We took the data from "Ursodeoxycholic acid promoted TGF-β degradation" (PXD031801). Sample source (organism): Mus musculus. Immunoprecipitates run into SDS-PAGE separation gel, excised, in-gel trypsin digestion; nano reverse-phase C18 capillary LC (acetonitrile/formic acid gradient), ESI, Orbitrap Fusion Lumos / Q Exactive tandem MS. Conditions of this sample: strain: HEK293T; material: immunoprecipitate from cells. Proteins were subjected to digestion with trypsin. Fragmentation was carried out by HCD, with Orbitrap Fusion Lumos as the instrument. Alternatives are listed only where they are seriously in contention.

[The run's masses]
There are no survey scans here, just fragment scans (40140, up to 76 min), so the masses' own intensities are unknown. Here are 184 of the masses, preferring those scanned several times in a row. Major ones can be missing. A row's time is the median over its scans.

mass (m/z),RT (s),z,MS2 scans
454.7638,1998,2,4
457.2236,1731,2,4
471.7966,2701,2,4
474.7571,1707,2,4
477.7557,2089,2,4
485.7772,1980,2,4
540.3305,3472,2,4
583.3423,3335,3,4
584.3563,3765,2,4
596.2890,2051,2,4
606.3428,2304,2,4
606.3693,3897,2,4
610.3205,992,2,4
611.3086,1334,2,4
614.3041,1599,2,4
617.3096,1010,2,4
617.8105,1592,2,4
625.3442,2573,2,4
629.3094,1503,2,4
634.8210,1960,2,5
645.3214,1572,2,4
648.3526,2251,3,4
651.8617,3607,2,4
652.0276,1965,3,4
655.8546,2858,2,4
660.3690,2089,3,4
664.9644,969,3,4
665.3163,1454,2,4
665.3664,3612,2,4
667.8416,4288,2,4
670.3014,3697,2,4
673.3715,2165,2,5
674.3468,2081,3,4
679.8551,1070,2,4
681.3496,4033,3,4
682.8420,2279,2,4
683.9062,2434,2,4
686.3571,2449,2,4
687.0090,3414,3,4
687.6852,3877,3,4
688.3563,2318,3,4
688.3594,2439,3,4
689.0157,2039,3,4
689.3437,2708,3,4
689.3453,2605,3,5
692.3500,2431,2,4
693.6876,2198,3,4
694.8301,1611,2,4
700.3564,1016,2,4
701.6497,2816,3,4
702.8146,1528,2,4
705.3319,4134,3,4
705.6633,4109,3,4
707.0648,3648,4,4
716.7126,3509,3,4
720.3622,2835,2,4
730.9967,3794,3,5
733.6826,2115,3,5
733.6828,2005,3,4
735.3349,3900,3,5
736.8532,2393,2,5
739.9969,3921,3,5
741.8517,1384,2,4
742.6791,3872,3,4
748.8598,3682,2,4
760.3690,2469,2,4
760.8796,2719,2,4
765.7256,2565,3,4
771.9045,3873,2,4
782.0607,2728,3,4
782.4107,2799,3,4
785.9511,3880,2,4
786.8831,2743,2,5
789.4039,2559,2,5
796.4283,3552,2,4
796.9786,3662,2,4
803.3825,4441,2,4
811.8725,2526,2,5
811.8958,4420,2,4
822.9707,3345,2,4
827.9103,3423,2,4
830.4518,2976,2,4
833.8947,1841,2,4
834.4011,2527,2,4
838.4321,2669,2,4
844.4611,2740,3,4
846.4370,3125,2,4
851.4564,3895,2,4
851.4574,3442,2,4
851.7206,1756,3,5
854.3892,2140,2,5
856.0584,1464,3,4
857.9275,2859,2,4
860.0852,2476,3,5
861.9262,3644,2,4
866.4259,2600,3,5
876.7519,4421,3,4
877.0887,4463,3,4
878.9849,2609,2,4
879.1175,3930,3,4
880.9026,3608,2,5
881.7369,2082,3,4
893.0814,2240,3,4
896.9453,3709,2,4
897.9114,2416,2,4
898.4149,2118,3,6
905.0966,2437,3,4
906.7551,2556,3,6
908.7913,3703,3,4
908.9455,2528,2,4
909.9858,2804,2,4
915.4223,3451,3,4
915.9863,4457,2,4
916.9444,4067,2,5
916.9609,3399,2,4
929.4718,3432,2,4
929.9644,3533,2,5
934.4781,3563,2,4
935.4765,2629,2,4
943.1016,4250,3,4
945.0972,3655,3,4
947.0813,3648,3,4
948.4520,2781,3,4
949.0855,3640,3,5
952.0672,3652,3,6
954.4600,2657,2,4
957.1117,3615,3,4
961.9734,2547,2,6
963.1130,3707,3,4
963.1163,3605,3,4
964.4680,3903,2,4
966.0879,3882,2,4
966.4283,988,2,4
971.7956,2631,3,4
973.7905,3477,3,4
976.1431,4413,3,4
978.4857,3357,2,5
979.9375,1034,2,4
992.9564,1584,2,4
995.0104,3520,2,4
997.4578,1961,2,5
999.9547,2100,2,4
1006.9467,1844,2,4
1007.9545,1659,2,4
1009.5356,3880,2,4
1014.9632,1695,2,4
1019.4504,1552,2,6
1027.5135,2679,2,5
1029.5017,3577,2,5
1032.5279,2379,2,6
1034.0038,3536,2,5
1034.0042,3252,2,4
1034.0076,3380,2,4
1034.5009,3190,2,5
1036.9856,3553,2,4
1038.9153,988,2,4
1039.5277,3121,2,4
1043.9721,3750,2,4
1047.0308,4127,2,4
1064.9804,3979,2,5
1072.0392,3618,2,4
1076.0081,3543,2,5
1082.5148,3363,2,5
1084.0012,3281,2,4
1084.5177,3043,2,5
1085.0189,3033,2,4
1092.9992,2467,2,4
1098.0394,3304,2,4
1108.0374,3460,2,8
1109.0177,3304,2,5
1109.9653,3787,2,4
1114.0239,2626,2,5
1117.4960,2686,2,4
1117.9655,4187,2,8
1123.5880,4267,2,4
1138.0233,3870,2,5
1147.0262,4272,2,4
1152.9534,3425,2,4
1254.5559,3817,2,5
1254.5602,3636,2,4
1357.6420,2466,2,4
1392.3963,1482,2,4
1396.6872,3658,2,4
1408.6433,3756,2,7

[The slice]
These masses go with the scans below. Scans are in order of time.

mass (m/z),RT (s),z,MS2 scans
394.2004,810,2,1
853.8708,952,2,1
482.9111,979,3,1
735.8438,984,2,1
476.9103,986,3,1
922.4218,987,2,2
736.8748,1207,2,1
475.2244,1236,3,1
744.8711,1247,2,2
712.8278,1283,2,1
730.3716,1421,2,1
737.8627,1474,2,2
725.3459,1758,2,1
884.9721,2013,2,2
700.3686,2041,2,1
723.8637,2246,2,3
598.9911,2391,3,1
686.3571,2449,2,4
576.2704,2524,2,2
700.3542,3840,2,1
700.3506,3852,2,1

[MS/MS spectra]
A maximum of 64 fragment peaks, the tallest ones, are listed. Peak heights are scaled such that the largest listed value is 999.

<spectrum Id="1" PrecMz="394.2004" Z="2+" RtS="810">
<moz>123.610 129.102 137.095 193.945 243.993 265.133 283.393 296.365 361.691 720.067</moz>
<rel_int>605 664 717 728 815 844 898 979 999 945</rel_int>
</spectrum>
Assignments: 129.102 y1-H2O
Sequence: KPDGNEK [60%]; alternatively something unlisted [40%]

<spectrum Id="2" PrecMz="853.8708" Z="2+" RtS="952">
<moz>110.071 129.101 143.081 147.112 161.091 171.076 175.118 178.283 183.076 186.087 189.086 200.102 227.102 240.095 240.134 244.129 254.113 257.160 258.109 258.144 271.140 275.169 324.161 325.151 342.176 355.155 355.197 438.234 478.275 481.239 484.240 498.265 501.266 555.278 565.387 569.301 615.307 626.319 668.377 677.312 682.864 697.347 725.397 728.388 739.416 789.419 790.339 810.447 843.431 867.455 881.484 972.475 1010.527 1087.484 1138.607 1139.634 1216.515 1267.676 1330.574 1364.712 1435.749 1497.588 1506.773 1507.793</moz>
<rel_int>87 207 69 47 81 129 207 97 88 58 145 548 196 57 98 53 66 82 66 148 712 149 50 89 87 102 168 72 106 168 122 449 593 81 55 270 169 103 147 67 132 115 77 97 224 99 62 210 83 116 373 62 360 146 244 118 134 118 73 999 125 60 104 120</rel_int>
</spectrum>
Assignments: 129.101 y1-H2O, 147.112 y1, 161.091 a2, 171.076 b2-H2O, 189.086 b2, 257.160 y2-H2O, 258.109 b3-H2O, 258.144 y2-NH3, 275.169 y2, 484.240 y4-NH3, 501.266 y4, 615.307 y5, 728.388 y6, 843.431 y7, 972.475 y8, 1087.484 y9, 1216.515 y10, 1330.574 y11
Sequence: TSSTNEDEDLNPEQK [99%]

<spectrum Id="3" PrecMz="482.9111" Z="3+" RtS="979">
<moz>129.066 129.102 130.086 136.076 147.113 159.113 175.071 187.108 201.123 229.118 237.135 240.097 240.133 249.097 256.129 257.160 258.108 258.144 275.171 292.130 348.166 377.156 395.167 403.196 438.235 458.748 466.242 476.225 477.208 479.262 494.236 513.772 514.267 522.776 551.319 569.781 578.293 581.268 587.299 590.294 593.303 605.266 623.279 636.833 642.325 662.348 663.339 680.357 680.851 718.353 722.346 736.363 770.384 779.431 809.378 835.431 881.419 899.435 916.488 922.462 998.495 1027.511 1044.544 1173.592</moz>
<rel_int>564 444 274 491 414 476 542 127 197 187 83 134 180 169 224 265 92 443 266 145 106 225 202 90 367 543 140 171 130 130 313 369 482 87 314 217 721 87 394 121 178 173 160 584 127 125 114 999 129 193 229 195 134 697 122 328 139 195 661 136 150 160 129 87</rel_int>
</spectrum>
Assignments: 129.102 y1-H2O, 130.086 y1-NH3, 136.076 Y immonium, 147.113 y1, 159.113 SV-CO internal, 175.071 b2, 187.108 SV internal, 201.123 VE-CO internal, 229.118 VE internal, 237.135 HV internal, 240.097 EQ-H2O internal, 256.129 b3-H2O, 257.160 y2-H2O, 258.108 EQ internal, 258.144 y2-NH3, 275.171 y2, 292.130 YQ internal, 377.156 EQH-H2O internal, 395.167 EQH internal, 438.235 y3, 458.748 y7++, 479.262 HVEL internal, 494.236 VEQH internal, 513.772 y8-H2O++, 514.267 y8-NH3++, 522.776 y8++, 551.319 y4, 578.293 y9-H2O++, 587.299 y9++, 636.833 y10++, 662.348 y5-H2O, 663.339 y5-NH3, 680.357 y5, 779.431 y6, 916.488 y7, 1027.511 y8-NH3, 1044.544 y8, 1173.592 y9
Sequence: SSVEQHVELYQK [99%]

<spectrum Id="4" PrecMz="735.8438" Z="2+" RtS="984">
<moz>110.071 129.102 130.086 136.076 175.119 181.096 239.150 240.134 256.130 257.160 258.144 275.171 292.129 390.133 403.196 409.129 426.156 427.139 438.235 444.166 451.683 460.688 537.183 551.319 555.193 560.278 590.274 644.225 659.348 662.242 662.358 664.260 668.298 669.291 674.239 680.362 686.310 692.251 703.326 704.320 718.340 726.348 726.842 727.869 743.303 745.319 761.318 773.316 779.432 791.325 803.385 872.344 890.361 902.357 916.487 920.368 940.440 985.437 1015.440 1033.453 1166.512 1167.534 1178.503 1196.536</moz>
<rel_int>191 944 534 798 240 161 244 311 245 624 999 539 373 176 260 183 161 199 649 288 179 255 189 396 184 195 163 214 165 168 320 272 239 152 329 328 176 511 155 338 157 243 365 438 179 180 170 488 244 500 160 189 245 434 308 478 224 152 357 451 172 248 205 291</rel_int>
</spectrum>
Compared with scan 3, this peptide measures about 23.96 Da heavier. The peaks in common include that scan's y2, y3, y4, y5, y6 and y7.
Assignments: 110.071 H immonium, 129.102 y1-H2O, 130.086 y1-NH3, 136.076 Y immonium, 256.130 b3-H2O, 257.160 y2-H2O, 258.144 y2-NH3, 275.171 y2, 292.129 YQ internal, 409.129 b4-H2O, 427.139 b4, 438.235 y3, 451.683 b8-H2O++, 460.688 b8++, 537.183 b5-H2O, 551.319 y4, 555.193 b5, 590.274 y9-H2O++, 662.358 y5-H2O, 664.260 a6, 680.362 y5, 692.251 b6, 726.842 p-H2O++, 773.316 b7-H2O, 779.432 y6, 791.325 b7, 902.357 b8-H2O, 916.487 y7, 920.368 b8, 1015.440 b9-H2O, 1033.453 b9, 1178.503 b10-H2O
Sequence: SSVEQHVELYQK plus an aluminium ion in place of three protons (+23.958 Da), site not determined [90%]

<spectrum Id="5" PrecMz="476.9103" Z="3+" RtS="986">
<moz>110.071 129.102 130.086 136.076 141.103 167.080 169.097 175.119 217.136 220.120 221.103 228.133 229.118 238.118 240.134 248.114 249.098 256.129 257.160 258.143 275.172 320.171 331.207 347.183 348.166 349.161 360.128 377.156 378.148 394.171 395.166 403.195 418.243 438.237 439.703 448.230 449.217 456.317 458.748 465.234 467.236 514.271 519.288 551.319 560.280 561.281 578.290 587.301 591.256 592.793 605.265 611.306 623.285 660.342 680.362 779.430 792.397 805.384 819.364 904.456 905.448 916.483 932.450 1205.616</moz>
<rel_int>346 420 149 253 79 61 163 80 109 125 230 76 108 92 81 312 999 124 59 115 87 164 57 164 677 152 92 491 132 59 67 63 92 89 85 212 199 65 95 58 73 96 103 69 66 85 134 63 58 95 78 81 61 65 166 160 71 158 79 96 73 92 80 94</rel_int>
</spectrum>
Assignments: 110.071 H immonium, 129.102 y1-H2O, 130.086 y1-NH3, 136.076 Y immonium, 228.133 a3, 238.118 b3-H2O, 256.129 b3, 257.160 y2-H2O, 258.143 y2-NH3, 275.172 y2, 377.156 EQH-H2O internal, 395.166 EQH internal, 438.237 y3, 439.703 b8++, 458.748 y7++, 551.319 y4, 578.290 y9-H2O++, 587.301 y9++, 680.362 y5, 779.430 y6, 916.483 y7
Sequence: S[Dehydrated]SVEQHVELYQK [40%]; alternatively SS[Dehydrated]VEQHVELYQK [40%]; alternatively SSVE[Dehydrated]QHVELYQK [5%]
These differ only in where the modification sits.

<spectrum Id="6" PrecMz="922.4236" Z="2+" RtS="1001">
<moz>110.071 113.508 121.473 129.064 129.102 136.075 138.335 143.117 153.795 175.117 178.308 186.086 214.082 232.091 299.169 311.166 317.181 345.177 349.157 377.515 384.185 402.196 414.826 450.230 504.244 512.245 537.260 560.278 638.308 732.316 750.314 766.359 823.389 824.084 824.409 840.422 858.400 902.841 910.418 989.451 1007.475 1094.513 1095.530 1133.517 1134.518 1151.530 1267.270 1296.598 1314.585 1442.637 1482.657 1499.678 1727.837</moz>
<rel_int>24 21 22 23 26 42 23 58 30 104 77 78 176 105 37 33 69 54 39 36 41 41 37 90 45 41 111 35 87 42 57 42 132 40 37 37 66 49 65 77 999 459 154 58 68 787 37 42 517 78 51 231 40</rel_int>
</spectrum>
Assignments: 136.075 Y immonium, 175.117 y1, 186.086 GQ internal, 214.082 b3-H2O, 232.091 b3, 299.169 LGQ internal, 317.181 a4, 345.177 b4, 384.185 b5-H2O, 402.196 b5, 450.230 y4, 504.244 y10++, 512.245 b6-H2O, 537.260 y5, 638.308 y6, 766.359 y7, 823.389 y8, 910.418 y9, 989.451 y10-H2O, 1007.475 y10, 1094.513 y11, 1133.517 y12-H2O, 1134.518 y12-NH3, 1151.530 y12, 1296.598 y13-H2O, 1314.585 y13, 1442.637 y14, 1482.657 y15-NH3, 1499.678 y15
Sequence: SSGLGQYGSPSGQTSSSTR [99%]

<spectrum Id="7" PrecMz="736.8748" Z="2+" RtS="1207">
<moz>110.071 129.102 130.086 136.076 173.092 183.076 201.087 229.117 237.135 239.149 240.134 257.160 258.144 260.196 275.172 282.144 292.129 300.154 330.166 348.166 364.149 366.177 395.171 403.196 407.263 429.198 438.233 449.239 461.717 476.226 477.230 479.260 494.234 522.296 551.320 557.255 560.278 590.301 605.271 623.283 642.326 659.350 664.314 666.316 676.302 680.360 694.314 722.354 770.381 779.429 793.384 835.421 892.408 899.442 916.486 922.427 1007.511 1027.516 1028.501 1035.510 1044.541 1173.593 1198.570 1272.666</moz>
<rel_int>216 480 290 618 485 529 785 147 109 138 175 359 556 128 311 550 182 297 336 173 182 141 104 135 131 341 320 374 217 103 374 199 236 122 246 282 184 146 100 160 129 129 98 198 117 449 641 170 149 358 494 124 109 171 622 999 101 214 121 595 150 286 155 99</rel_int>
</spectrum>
Relative to scan 3, the neutral mass is about 26.02 Da heavier. The peaks in common include scan 3's y2, y3, y4, y5, y6, y7, y8 and y9.
Assignments: 110.071 H immonium, 129.102 y1-H2O, 130.086 y1-NH3, 136.076 Y immonium, 173.092 a2, 183.076 b2-H2O, 201.087 b2, 229.117 VE internal, 237.135 HV internal, 257.160 y2-H2O, 258.144 y2-NH3, 275.172 y2, 282.144 b3-H2O, 292.129 YQ internal, 300.154 b3, 348.166 HVE-H2O internal, 366.177 HVE internal, 429.198 b4, 438.233 y3, 461.717 b8++, 479.260 HVEL internal, 494.234 VEQH internal, 551.320 y4, 557.255 b5, 666.316 a6, 676.302 b6-H2O, 680.360 y5, 694.314 b6, 779.429 y6, 793.384 b7, 916.486 y7, 922.427 b8, 1007.511 a9, 1027.516 y8-NH3, 1035.510 b9, 1044.541 y8, 1173.593 y9, 1198.570 b10, 1272.666 y10
Sequence: [Delta:H(2)C(2)]-SSVEQHVELYQK [85%]; alternatively something unlisted [15%]

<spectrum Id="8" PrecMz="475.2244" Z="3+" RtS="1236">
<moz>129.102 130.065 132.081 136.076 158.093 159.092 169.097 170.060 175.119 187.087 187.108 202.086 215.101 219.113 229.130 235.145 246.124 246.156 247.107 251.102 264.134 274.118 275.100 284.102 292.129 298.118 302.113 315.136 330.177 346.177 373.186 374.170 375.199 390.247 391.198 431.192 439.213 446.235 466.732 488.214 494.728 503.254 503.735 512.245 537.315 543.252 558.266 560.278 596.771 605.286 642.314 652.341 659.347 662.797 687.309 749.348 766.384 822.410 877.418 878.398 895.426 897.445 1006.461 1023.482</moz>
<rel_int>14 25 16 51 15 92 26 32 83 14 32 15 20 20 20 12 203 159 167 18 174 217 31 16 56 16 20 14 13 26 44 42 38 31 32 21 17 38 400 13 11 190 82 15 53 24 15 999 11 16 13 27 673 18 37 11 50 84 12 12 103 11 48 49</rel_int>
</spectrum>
Assignments: 158.093 y1-NH3, 159.092 W immonium, 175.119 y1, 187.108 a2, 215.101 b2, 373.186 a3, 390.247 y3, 439.213 y7-H2O++, 503.735 y8-NH3++, 512.245 y8++, 537.315 y4, 596.771 y9-NH3++, 605.286 y9++, 652.341 y5, 662.797 y10++, 749.348 y6-NH3, 766.384 y6, 877.418 y7-H2O, 878.398 y7-NH3, 895.426 y7, 1006.461 y8-NH3, 1023.482 y8
Sequence: VDWQENDFSKR [99%]

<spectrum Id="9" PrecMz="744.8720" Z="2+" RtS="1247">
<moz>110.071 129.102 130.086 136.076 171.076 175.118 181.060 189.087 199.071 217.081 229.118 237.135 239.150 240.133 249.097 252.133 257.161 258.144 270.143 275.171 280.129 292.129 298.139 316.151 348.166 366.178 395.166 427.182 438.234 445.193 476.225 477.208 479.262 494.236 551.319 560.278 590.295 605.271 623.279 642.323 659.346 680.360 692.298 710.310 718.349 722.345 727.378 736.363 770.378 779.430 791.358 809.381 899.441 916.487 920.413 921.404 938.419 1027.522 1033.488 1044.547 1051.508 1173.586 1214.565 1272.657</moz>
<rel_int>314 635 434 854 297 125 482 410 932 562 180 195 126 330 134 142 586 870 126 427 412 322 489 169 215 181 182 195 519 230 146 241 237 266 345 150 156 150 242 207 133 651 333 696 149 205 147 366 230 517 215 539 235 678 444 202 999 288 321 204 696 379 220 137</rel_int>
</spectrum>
Relative to scan 3, the neutral mass is about 42.02 Da heavier. Shared peaks include that scan's y2, y3, y4, y5, y6, y7, y8 and y9.
Assignments: 110.071 H immonium, 129.102 y1-H2O, 130.086 y1-NH3, 136.076 Y immonium, 189.087 a2, 199.071 b2-H2O, 217.081 b2, 229.118 VE internal, 237.135 HV internal, 257.161 y2-H2O, 258.144 y2-NH3, 275.171 y2, 292.129 YQ internal, 298.139 b3-H2O, 316.151 b3, 348.166 HVE-H2O internal, 366.178 HVE internal, 395.166 EQH internal, 427.182 b4-H2O, 438.234 y3, 445.193 b4, 479.262 HVEL internal, 494.236 VEQH internal, 551.319 y4, 680.360 y5, 692.298 b6-H2O, 710.310 b6, 736.363 p-NH3++, 779.430 y6, 809.381 b7, 916.487 y7, 920.413 b8-H2O, 938.419 b8, 1027.522 y8-NH3, 1033.488 b9-H2O, 1044.547 y8, 1051.508 b9, 1173.586 y9, 1214.565 b10, 1272.657 y10
Sequence: [Acetyl]-SSVEQHVELYQK [85%]; alternatively something unlisted [15%]

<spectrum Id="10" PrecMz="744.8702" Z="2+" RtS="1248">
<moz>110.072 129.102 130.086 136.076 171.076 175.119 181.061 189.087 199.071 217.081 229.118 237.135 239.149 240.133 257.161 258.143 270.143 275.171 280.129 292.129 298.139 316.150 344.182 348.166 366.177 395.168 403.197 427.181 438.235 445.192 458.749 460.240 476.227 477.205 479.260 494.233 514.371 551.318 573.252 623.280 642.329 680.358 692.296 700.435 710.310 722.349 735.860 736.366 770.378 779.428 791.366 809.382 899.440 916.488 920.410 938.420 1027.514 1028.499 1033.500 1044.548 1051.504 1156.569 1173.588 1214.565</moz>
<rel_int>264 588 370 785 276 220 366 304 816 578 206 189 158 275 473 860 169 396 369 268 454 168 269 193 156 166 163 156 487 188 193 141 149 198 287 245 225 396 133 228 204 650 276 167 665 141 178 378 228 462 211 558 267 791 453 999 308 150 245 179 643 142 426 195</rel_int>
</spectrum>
The same precursor as scan 9 and at about the same time. Recurring here: that scan's y2, y3, y4, y5, y6, y7, y8 and y9.
Assignments: 110.072 H immonium, 129.102 y1-H2O, 130.086 y1-NH3, 136.076 Y immonium, 189.087 a2, 199.071 b2-H2O, 217.081 b2, 229.118 VE internal, 237.135 HV internal, 257.161 y2-H2O, 258.143 y2-NH3, 275.171 y2, 292.129 YQ internal, 298.139 b3-H2O, 316.150 b3, 348.166 HVE-H2O internal, 366.177 HVE internal, 395.168 EQH internal, 427.181 b4-H2O, 438.235 y3, 445.192 b4, 458.749 y7++, 479.260 HVEL internal, 494.233 VEQH internal, 551.318 y4, 573.252 b5, 680.358 y5, 692.296 b6-H2O, 710.310 b6, 735.860 p-H2O++, 779.428 y6, 791.366 b7-H2O, 809.382 b7, 916.488 y7, 920.410 b8-H2O, 938.420 b8, 1027.514 y8-NH3, 1033.500 b9-H2O, 1044.548 y8, 1051.504 b9, 1156.569 y9-NH3, 1173.588 y9, 1214.565 b10
Sequence: [Acetyl]-SSVEQHVELYQK [90%]

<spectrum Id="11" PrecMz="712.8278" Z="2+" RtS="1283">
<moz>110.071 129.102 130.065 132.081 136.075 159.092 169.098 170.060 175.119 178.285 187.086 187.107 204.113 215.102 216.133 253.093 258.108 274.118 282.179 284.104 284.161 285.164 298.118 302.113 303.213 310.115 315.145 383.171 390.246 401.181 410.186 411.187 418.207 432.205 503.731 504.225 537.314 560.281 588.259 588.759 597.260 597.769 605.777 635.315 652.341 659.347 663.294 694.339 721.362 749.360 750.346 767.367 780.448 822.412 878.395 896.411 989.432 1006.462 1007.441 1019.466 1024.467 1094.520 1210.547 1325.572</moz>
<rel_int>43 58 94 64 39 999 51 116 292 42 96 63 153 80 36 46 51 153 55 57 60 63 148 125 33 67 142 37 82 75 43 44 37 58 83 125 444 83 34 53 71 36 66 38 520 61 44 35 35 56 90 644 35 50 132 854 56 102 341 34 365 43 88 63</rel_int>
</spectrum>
Against scan 8, the neutral mass is about 0.99 Da heavier. The peaks in common include that scan's b2, y1, y3, y4 and y5. Shifted by that mass, divided by the ion's charge: scan 8's y6 to 767.367, y7 to 896.411, y8 to 1024.467, y9++ to 605.777, y10++ to 663.294.
Assignments: 159.092 W immonium, 175.119 y1, 187.107 a2, 215.102 b2, 216.133 SK internal, 258.108 QE internal, 274.118 DW-CO internal, 302.113 DW internal, 303.213 y2, 315.145 WQ internal, 383.171 b3-H2O, 390.246 y3, 401.181 b3, 503.731 y8-H2O++, 504.225 y8-NH3++, 537.314 y4, 597.260 y9-NH3++, 605.777 y9++, 635.315 y5-NH3, 652.341 y5, 663.294 y10++, 749.360 y6-H2O, 750.346 y6-NH3, 767.367 y6, 878.395 y7-H2O, 896.411 y7, 1006.462 y8-H2O, 1007.441 y8-NH3, 1024.467 y8, 1210.547 y9, 1325.572 y10
Sequence: VDWQEN[Deamidated]DFSKR [99%]

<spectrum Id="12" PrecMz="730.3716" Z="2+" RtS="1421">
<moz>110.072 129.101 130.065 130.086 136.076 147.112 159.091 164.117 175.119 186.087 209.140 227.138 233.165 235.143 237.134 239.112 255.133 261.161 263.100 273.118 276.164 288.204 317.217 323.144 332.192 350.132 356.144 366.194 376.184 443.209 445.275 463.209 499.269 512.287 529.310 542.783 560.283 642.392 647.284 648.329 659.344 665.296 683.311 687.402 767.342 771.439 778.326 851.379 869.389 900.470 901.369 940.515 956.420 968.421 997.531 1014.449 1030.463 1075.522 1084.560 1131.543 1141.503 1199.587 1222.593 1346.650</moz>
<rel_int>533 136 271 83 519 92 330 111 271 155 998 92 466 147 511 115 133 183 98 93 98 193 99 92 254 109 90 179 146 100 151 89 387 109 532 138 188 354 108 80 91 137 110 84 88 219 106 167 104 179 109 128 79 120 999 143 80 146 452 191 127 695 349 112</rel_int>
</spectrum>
Assignments: 175.119 y1, 233.165 a2, 261.161 b2, 350.132 FDS internal, 356.144 PEE internal, 376.184 b3, 499.269 y8++, 512.287 y4-NH3, 529.310 y4, 542.783 y9++, 642.392 y5, 771.439 y6, 900.470 y7, 997.531 y8, 1084.560 y9, 1199.587 y10, 1346.650 y11
Sequence: IFDSPEELPKER [99%]

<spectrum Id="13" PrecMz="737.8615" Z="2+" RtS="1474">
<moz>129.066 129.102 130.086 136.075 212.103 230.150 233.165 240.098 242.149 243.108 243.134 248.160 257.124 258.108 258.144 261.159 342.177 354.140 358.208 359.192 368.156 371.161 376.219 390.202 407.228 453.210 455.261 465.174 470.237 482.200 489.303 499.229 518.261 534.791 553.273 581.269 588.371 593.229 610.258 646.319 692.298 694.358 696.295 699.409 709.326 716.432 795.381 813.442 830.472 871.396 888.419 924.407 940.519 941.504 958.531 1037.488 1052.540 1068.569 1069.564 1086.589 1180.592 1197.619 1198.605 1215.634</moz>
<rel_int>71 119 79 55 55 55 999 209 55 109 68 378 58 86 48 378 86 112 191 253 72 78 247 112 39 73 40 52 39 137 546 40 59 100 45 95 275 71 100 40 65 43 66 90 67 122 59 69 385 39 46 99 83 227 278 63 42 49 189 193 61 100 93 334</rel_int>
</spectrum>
Assignments: no ion series assigned
Sequence: not identified

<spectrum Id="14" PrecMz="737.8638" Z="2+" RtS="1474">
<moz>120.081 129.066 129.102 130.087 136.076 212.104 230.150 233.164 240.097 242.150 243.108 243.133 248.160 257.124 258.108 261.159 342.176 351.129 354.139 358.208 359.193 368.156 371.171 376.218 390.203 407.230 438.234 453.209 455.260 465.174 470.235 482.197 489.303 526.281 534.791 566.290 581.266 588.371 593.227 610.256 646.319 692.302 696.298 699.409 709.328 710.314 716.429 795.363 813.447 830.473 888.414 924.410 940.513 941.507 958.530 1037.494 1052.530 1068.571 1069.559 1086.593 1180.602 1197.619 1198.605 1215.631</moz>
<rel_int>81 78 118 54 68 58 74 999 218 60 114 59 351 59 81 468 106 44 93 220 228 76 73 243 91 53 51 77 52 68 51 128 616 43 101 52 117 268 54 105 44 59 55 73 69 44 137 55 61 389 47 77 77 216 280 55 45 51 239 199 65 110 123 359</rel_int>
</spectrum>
Assignments: no ion series assigned
Sequence: no reliable match

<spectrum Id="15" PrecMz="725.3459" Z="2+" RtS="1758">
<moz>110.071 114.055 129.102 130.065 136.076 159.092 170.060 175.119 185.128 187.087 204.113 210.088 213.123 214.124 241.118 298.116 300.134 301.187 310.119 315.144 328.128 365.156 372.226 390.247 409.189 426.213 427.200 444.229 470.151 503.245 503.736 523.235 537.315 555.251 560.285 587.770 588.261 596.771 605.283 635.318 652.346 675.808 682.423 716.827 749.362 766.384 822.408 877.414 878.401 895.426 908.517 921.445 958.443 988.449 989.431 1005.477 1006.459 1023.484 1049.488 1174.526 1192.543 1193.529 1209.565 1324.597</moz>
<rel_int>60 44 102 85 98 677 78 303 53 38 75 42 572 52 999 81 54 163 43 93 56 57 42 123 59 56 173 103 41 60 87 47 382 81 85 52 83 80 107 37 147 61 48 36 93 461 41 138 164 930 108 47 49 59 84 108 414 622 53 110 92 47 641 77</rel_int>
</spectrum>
Against scan 8, the neutral mass is about 26.03 Da heavier. Shared peaks include that scan's y1, y3, y4, y5, y6, y7, y8 and y9++.
Assignments: 159.092 W immonium, 175.119 y1, 213.123 a2, 241.118 b2, 315.144 WQ internal, 390.247 y3, 409.189 b3-H2O, 427.200 b3, 503.245 y8-H2O++, 503.736 y8-NH3++, 537.315 y4, 555.251 b4, 596.771 y9-NH3++, 605.283 y9++, 635.318 y5-NH3, 652.346 y5, 716.827 p-NH3++, 749.362 y6-NH3, 766.384 y6, 877.414 y7-H2O, 878.401 y7-NH3, 895.426 y7, 1005.477 y8-H2O, 1006.459 y8-NH3, 1023.484 y8, 1192.543 y9-NH3, 1209.565 y9, 1324.597 y10
Sequence: [Delta:H(2)C(2)]-VDWQENDFSKR [85%]; alternatively something unlisted [15%]

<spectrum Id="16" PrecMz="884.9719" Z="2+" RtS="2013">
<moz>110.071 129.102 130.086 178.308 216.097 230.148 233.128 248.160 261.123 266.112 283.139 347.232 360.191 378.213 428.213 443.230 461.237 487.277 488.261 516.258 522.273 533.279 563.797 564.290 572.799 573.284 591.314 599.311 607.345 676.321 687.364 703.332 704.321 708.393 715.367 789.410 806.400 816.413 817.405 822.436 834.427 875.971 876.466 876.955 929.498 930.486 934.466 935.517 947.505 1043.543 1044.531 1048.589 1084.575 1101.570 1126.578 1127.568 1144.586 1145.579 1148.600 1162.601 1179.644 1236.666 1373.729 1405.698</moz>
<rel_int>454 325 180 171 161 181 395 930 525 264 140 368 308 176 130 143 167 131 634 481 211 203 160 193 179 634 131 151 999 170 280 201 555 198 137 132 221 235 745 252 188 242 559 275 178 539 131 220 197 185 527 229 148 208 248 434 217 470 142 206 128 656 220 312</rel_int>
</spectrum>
Assignments: 110.071 H immonium, 129.102 y1-H2O, 130.086 y1-NH3, 216.097 NT internal, 230.148 y2-H2O, 233.128 PY-CO internal, 248.160 y2, 261.123 PY internal, 266.112 b3-NH3, 283.139 b3, 347.232 y3, 360.191 PYV internal, 378.213 b4-H2O, 461.237 TPYV internal, 516.258 b5-NH3, 522.273 b10-H2O++, 533.279 b5, 572.799 b11-H2O++, 573.284 b6-NH3, 607.345 y5, 687.364 y12++, 703.332 b7-H2O, 704.321 b7-NH3, 708.393 y6, 816.413 b8-H2O, 817.405 b8-NH3, 822.436 y7, 834.427 b8, 875.971 p-H2O++, 876.466 p-NH3++, 929.498 b9-H2O, 930.486 b9-NH3, 935.517 y8, 947.505 b9, 1043.543 b10-H2O, 1044.531 b10-NH3, 1048.589 y9, 1144.586 b11-H2O, 1145.579 b11-NH3, 1162.601 b11, 1179.644 y10, 1236.666 y11, 1373.729 y12, 1405.698 b13-NH3
Sequence: QGPLHGMLINTPYVTK [99%]

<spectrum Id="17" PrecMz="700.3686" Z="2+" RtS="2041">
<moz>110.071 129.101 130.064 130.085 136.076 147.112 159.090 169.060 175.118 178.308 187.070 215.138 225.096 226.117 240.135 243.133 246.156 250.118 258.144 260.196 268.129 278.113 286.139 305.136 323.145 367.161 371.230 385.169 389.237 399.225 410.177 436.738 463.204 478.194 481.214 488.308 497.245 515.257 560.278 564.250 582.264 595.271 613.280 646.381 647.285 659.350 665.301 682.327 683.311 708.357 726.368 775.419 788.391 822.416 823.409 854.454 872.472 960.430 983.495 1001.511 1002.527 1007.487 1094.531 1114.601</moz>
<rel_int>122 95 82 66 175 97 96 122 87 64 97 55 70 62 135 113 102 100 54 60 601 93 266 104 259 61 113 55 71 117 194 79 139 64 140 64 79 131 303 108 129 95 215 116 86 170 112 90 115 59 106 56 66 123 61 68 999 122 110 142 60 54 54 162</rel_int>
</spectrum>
Assignments: 129.101 y1-H2O, 130.085 y1-NH3, 147.112 y1, 169.060 b2-H2O, 187.070 b2, 215.138 LE-CO internal, 243.133 LE internal, 258.144 a3, 260.196 y2, 268.129 b3-H2O, 286.139 b3, 371.230 y3-H2O, 385.169 PEGT internal, 389.237 y3, 399.225 b4, 436.738 y8++, 488.308 y4, 613.280 PEGTVE internal, 646.381 y6, 775.419 y7, 854.454 y8-H2O, 872.472 y8, 983.495 y9-H2O, 1001.511 y9, 1114.601 y10
Sequence: [Acetyl]-GSVLEPEGTVEIK [80%]; alternatively something unlisted [20%]

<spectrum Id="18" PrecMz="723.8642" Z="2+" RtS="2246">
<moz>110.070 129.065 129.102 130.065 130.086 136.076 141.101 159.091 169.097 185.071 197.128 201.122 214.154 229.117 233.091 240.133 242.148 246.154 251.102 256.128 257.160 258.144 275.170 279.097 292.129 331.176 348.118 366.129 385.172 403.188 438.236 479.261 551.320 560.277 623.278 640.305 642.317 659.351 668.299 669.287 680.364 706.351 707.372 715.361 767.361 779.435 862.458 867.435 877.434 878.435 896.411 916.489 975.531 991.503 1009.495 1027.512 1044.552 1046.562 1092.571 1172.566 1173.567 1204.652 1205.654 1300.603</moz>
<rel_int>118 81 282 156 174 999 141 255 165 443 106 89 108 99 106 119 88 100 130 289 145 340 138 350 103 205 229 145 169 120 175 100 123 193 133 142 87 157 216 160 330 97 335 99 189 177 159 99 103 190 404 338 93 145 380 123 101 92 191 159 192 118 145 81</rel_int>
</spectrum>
Same neutral mass as scan 3, at another charge, but 21 min later. Recurring here: scan 3's y2, y3, y4, y5, y6, y7, y8 and y9.
Assignments: 110.070 H immonium, 129.102 y1-H2O, 130.086 y1-NH3, 136.076 Y immonium, 201.122 VE-CO internal, 229.117 VE internal, 256.128 b3-H2O, 257.160 y2-H2O, 258.144 y2-NH3, 275.170 y2, 292.129 YQ internal, 385.172 b4-H2O, 403.188 b4, 438.236 y3, 479.261 HVEL internal, 551.320 y4, 640.305 a6, 668.299 b6, 680.364 y5, 715.361 p-NH3++, 767.361 b7, 779.435 y6, 896.411 b8, 916.489 y7, 991.503 b9-H2O, 1009.495 b9, 1027.512 y8-NH3, 1044.552 y8, 1172.566 b10, 1173.567 y9, 1300.603 b11
Sequence: SSVEQHVELYQK [99%]

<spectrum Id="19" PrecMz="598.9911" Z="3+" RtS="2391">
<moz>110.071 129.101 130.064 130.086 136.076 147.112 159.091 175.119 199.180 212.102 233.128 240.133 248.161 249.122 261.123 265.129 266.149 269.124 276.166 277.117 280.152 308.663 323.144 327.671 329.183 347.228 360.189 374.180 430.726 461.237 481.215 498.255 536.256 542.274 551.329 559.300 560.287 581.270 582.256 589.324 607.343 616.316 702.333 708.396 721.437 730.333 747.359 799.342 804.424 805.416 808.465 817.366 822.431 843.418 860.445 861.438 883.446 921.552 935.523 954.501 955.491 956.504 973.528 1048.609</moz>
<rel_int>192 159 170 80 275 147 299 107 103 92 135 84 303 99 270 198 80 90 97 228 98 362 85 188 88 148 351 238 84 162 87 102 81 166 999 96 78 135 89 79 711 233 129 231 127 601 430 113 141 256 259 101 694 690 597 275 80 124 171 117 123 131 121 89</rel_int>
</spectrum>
Against scan 16, this peptide measures about 26.02 Da heavier. Shared peaks include scan 16's y2, y3, y5, y6, y7, y8 and y9. Moved by the same mass: scan 16's b5 to 559.300, b8 to 860.445, b9 to 973.528.
Assignments: 110.071 H immonium, 129.101 y1-H2O, 130.086 y1-NH3, 136.076 Y immonium, 147.112 y1, 212.102 b2, 233.128 PY-CO internal, 248.161 y2, 261.123 PY internal, 280.152 b5++, 308.663 b6++, 329.183 INT internal, 347.228 y3, 360.189 PYV internal, 374.180 b7++, 430.726 b8++, 461.237 TPYV internal, 542.274 b5-NH3, 559.300 b5, 589.324 y5-H2O, 607.343 y5, 616.316 b6, 708.396 y6, 730.333 b7-NH3, 747.359 b7, 804.424 y7-H2O, 805.416 y7-NH3, 822.431 y7, 843.418 b8-NH3, 860.445 b8, 935.523 y8, 956.504 b9-NH3, 973.528 b9, 1048.609 y9
Sequence: [Delta:H(2)C(2)]-QGPLHGMLINTPYVTK [80%]; alternatively something unlisted [20%]

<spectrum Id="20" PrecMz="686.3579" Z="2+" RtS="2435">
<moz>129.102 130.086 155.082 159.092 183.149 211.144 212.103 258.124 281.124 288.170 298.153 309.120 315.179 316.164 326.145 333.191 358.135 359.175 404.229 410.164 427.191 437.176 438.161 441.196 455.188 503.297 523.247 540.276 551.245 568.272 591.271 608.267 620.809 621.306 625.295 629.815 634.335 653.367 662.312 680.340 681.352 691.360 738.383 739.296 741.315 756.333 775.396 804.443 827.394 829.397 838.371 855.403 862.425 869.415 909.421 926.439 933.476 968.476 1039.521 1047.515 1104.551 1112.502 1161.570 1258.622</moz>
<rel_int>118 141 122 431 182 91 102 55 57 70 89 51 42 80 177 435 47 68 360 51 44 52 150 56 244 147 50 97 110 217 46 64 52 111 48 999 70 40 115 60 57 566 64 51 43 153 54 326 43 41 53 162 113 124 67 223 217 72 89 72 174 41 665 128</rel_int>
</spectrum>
Assignments: 129.102 y1-H2O, 130.086 y1-NH3, 155.082 PG internal, 159.092 W immonium, 183.149 a2, 211.144 b2, 212.103 PGG internal, 258.124 AW internal, 315.179 y2-H2O, 316.164 y2-NH3, 326.145 PGGN internal, 333.191 y2, 358.135 GGNE internal, 359.175 GMVA internal, 404.229 y3, 455.188 PGGNE internal, 503.297 y4, 540.276 a6, 551.245 b6-NH3, 568.272 b6, 620.809 y12-H2O++, 621.306 y12-NH3++, 629.815 y12++, 634.335 y5, 681.352 b7, 691.360 y6, 738.383 b8, 804.443 y7, 869.415 b9, 933.476 y8, 968.476 b10, 1039.521 b11, 1104.551 y10, 1161.570 y11, 1258.622 y12
Sequence: LPGGNEIGMVAWK [99%]

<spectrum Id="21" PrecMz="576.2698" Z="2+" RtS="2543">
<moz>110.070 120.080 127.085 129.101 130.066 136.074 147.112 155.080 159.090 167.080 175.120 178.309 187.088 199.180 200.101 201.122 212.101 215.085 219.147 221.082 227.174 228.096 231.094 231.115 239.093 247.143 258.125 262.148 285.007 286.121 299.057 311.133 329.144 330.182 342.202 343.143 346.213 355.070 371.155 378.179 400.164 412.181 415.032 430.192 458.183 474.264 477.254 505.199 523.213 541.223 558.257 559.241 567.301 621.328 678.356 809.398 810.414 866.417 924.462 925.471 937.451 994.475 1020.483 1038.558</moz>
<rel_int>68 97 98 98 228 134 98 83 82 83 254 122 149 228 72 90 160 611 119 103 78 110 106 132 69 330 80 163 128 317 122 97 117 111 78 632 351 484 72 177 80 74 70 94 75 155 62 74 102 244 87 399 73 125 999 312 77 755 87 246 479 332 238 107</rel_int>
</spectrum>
Assignments: 120.080 F immonium, 130.066 a1, 175.120 y1, 187.088 a2, 215.085 b2, 258.125 a3, 286.121 b3, 343.143 b4, 474.264 y4, 621.328 y5, 678.356 y6, 809.398 y7, 866.417 y8, 937.451 y9, 994.475 y10
Sequence: [Delta:H(2)C(2)]-MGAGMGFGLER [90%]

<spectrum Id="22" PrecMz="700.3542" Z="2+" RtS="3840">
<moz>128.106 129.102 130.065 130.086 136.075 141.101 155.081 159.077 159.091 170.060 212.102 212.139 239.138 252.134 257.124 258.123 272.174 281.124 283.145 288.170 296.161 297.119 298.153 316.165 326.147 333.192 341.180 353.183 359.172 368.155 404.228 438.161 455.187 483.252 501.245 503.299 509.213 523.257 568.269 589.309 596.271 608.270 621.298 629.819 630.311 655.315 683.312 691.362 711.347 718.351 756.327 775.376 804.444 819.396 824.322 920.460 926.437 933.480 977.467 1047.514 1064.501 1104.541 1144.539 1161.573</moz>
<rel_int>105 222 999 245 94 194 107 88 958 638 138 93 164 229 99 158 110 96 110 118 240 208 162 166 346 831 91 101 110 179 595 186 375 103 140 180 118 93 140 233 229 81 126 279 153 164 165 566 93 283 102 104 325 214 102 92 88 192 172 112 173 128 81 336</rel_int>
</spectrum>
Relative to scan 20, the neutral mass is about 27.99 Da heavier. Shared peaks include scan 20's y3, y4, y6, y7, y8, y10, y11 and y12++. Moved by the same mass: that scan's b2 to 239.138, b6 to 596.271.
Assignments: 129.102 y1-H2O, 130.086 y1-NH3, 155.081 PG internal, 159.091 W immonium, 212.102 PGG internal, 239.138 b2, 258.123 AW internal, 296.161 b3, 316.165 y2-NH3, 326.147 PGGN internal, 333.192 y2, 353.183 b4, 359.172 GMVA internal, 404.228 y3, 455.187 PGGNE internal, 503.299 y4, 568.269 a6, 596.271 b6, 621.298 y12-NH3++, 629.819 y12++, 691.362 y6, 804.444 y7, 933.480 y8, 1047.514 y9, 1104.541 y10, 1144.539 y11-NH3, 1161.573 y11
Sequence: [Formyl]-LPGGNEIGMVAWK [90%]

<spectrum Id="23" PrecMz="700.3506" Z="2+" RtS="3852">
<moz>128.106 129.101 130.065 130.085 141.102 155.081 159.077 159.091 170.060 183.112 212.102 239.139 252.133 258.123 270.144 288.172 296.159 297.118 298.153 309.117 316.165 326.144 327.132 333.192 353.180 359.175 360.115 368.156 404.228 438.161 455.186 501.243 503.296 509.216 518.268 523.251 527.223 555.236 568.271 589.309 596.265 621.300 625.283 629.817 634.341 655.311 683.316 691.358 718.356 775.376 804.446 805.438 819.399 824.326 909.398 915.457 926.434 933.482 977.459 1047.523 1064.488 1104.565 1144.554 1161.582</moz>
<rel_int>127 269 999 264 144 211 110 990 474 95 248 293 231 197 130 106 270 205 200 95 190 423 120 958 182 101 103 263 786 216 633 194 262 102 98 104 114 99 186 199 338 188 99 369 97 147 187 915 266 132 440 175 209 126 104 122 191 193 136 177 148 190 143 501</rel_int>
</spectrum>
Same precursor as scan 22 and at about the same time. Shared peaks include that scan's y4, y6, y7, y8, y9, y10, y11 and y12++.
Assignments: 129.101 y1-H2O, 130.085 y1-NH3, 155.081 PG internal, 159.091 W immonium, 212.102 PGG internal, 239.139 b2, 258.123 AW internal, 296.159 b3, 316.165 y2-NH3, 326.144 PGGN internal, 333.192 y2, 353.180 b4, 359.175 GMVA internal, 404.228 y3, 455.186 PGGNE internal, 503.296 y4, 568.271 a6, 596.265 b6, 621.300 y12-NH3++, 629.817 y12++, 634.341 y5, 691.358 y6, 804.446 y7, 933.482 y8, 1047.523 y9, 1104.565 y10, 1144.554 y11-NH3, 1161.582 y11
Sequence: [Formyl]-LPGGNEIGMVAWK [90%]

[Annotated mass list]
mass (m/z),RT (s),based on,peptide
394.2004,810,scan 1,KPDGNEK (uncertain)
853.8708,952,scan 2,TSSTNEDEDLNPEQK
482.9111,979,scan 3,SSVEQHVELYQK
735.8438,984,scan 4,"SSVEQHVELYQK plus an aluminium ion in place of three protons (+23.958 Da), site not determined"
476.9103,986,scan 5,S[Dehydrated]SVEQHVELYQK (site uncertain)
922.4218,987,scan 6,SSGLGQYGSPSGQTSSSTR
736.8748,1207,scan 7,[Delta:H(2)C(2)]-SSVEQHVELYQK
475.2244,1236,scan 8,VDWQENDFSKR
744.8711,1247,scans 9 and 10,[Acetyl]-SSVEQHVELYQK
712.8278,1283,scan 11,VDWQEN[Deamidated]DFSKR
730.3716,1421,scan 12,IFDSPEELPKER
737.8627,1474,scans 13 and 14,unknown
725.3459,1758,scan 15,[Delta:H(2)C(2)]-VDWQENDFSKR
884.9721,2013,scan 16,QGPLHGMLINTPYVTK
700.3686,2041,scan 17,[Acetyl]-GSVLEPEGTVEIK (uncertain)
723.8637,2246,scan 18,SSVEQHVELYQK
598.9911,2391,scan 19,[Delta:H(2)C(2)]-QGPLHGMLINTPYVTK (uncertain)
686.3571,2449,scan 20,LPGGNEIGMVAWK
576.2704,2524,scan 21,[Delta:H(2)C(2)]-MGAGMGFGLER
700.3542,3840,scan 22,[Formyl]-LPGGNEIGMVAWK
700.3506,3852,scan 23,[Formyl]-LPGGNEIGMVAWK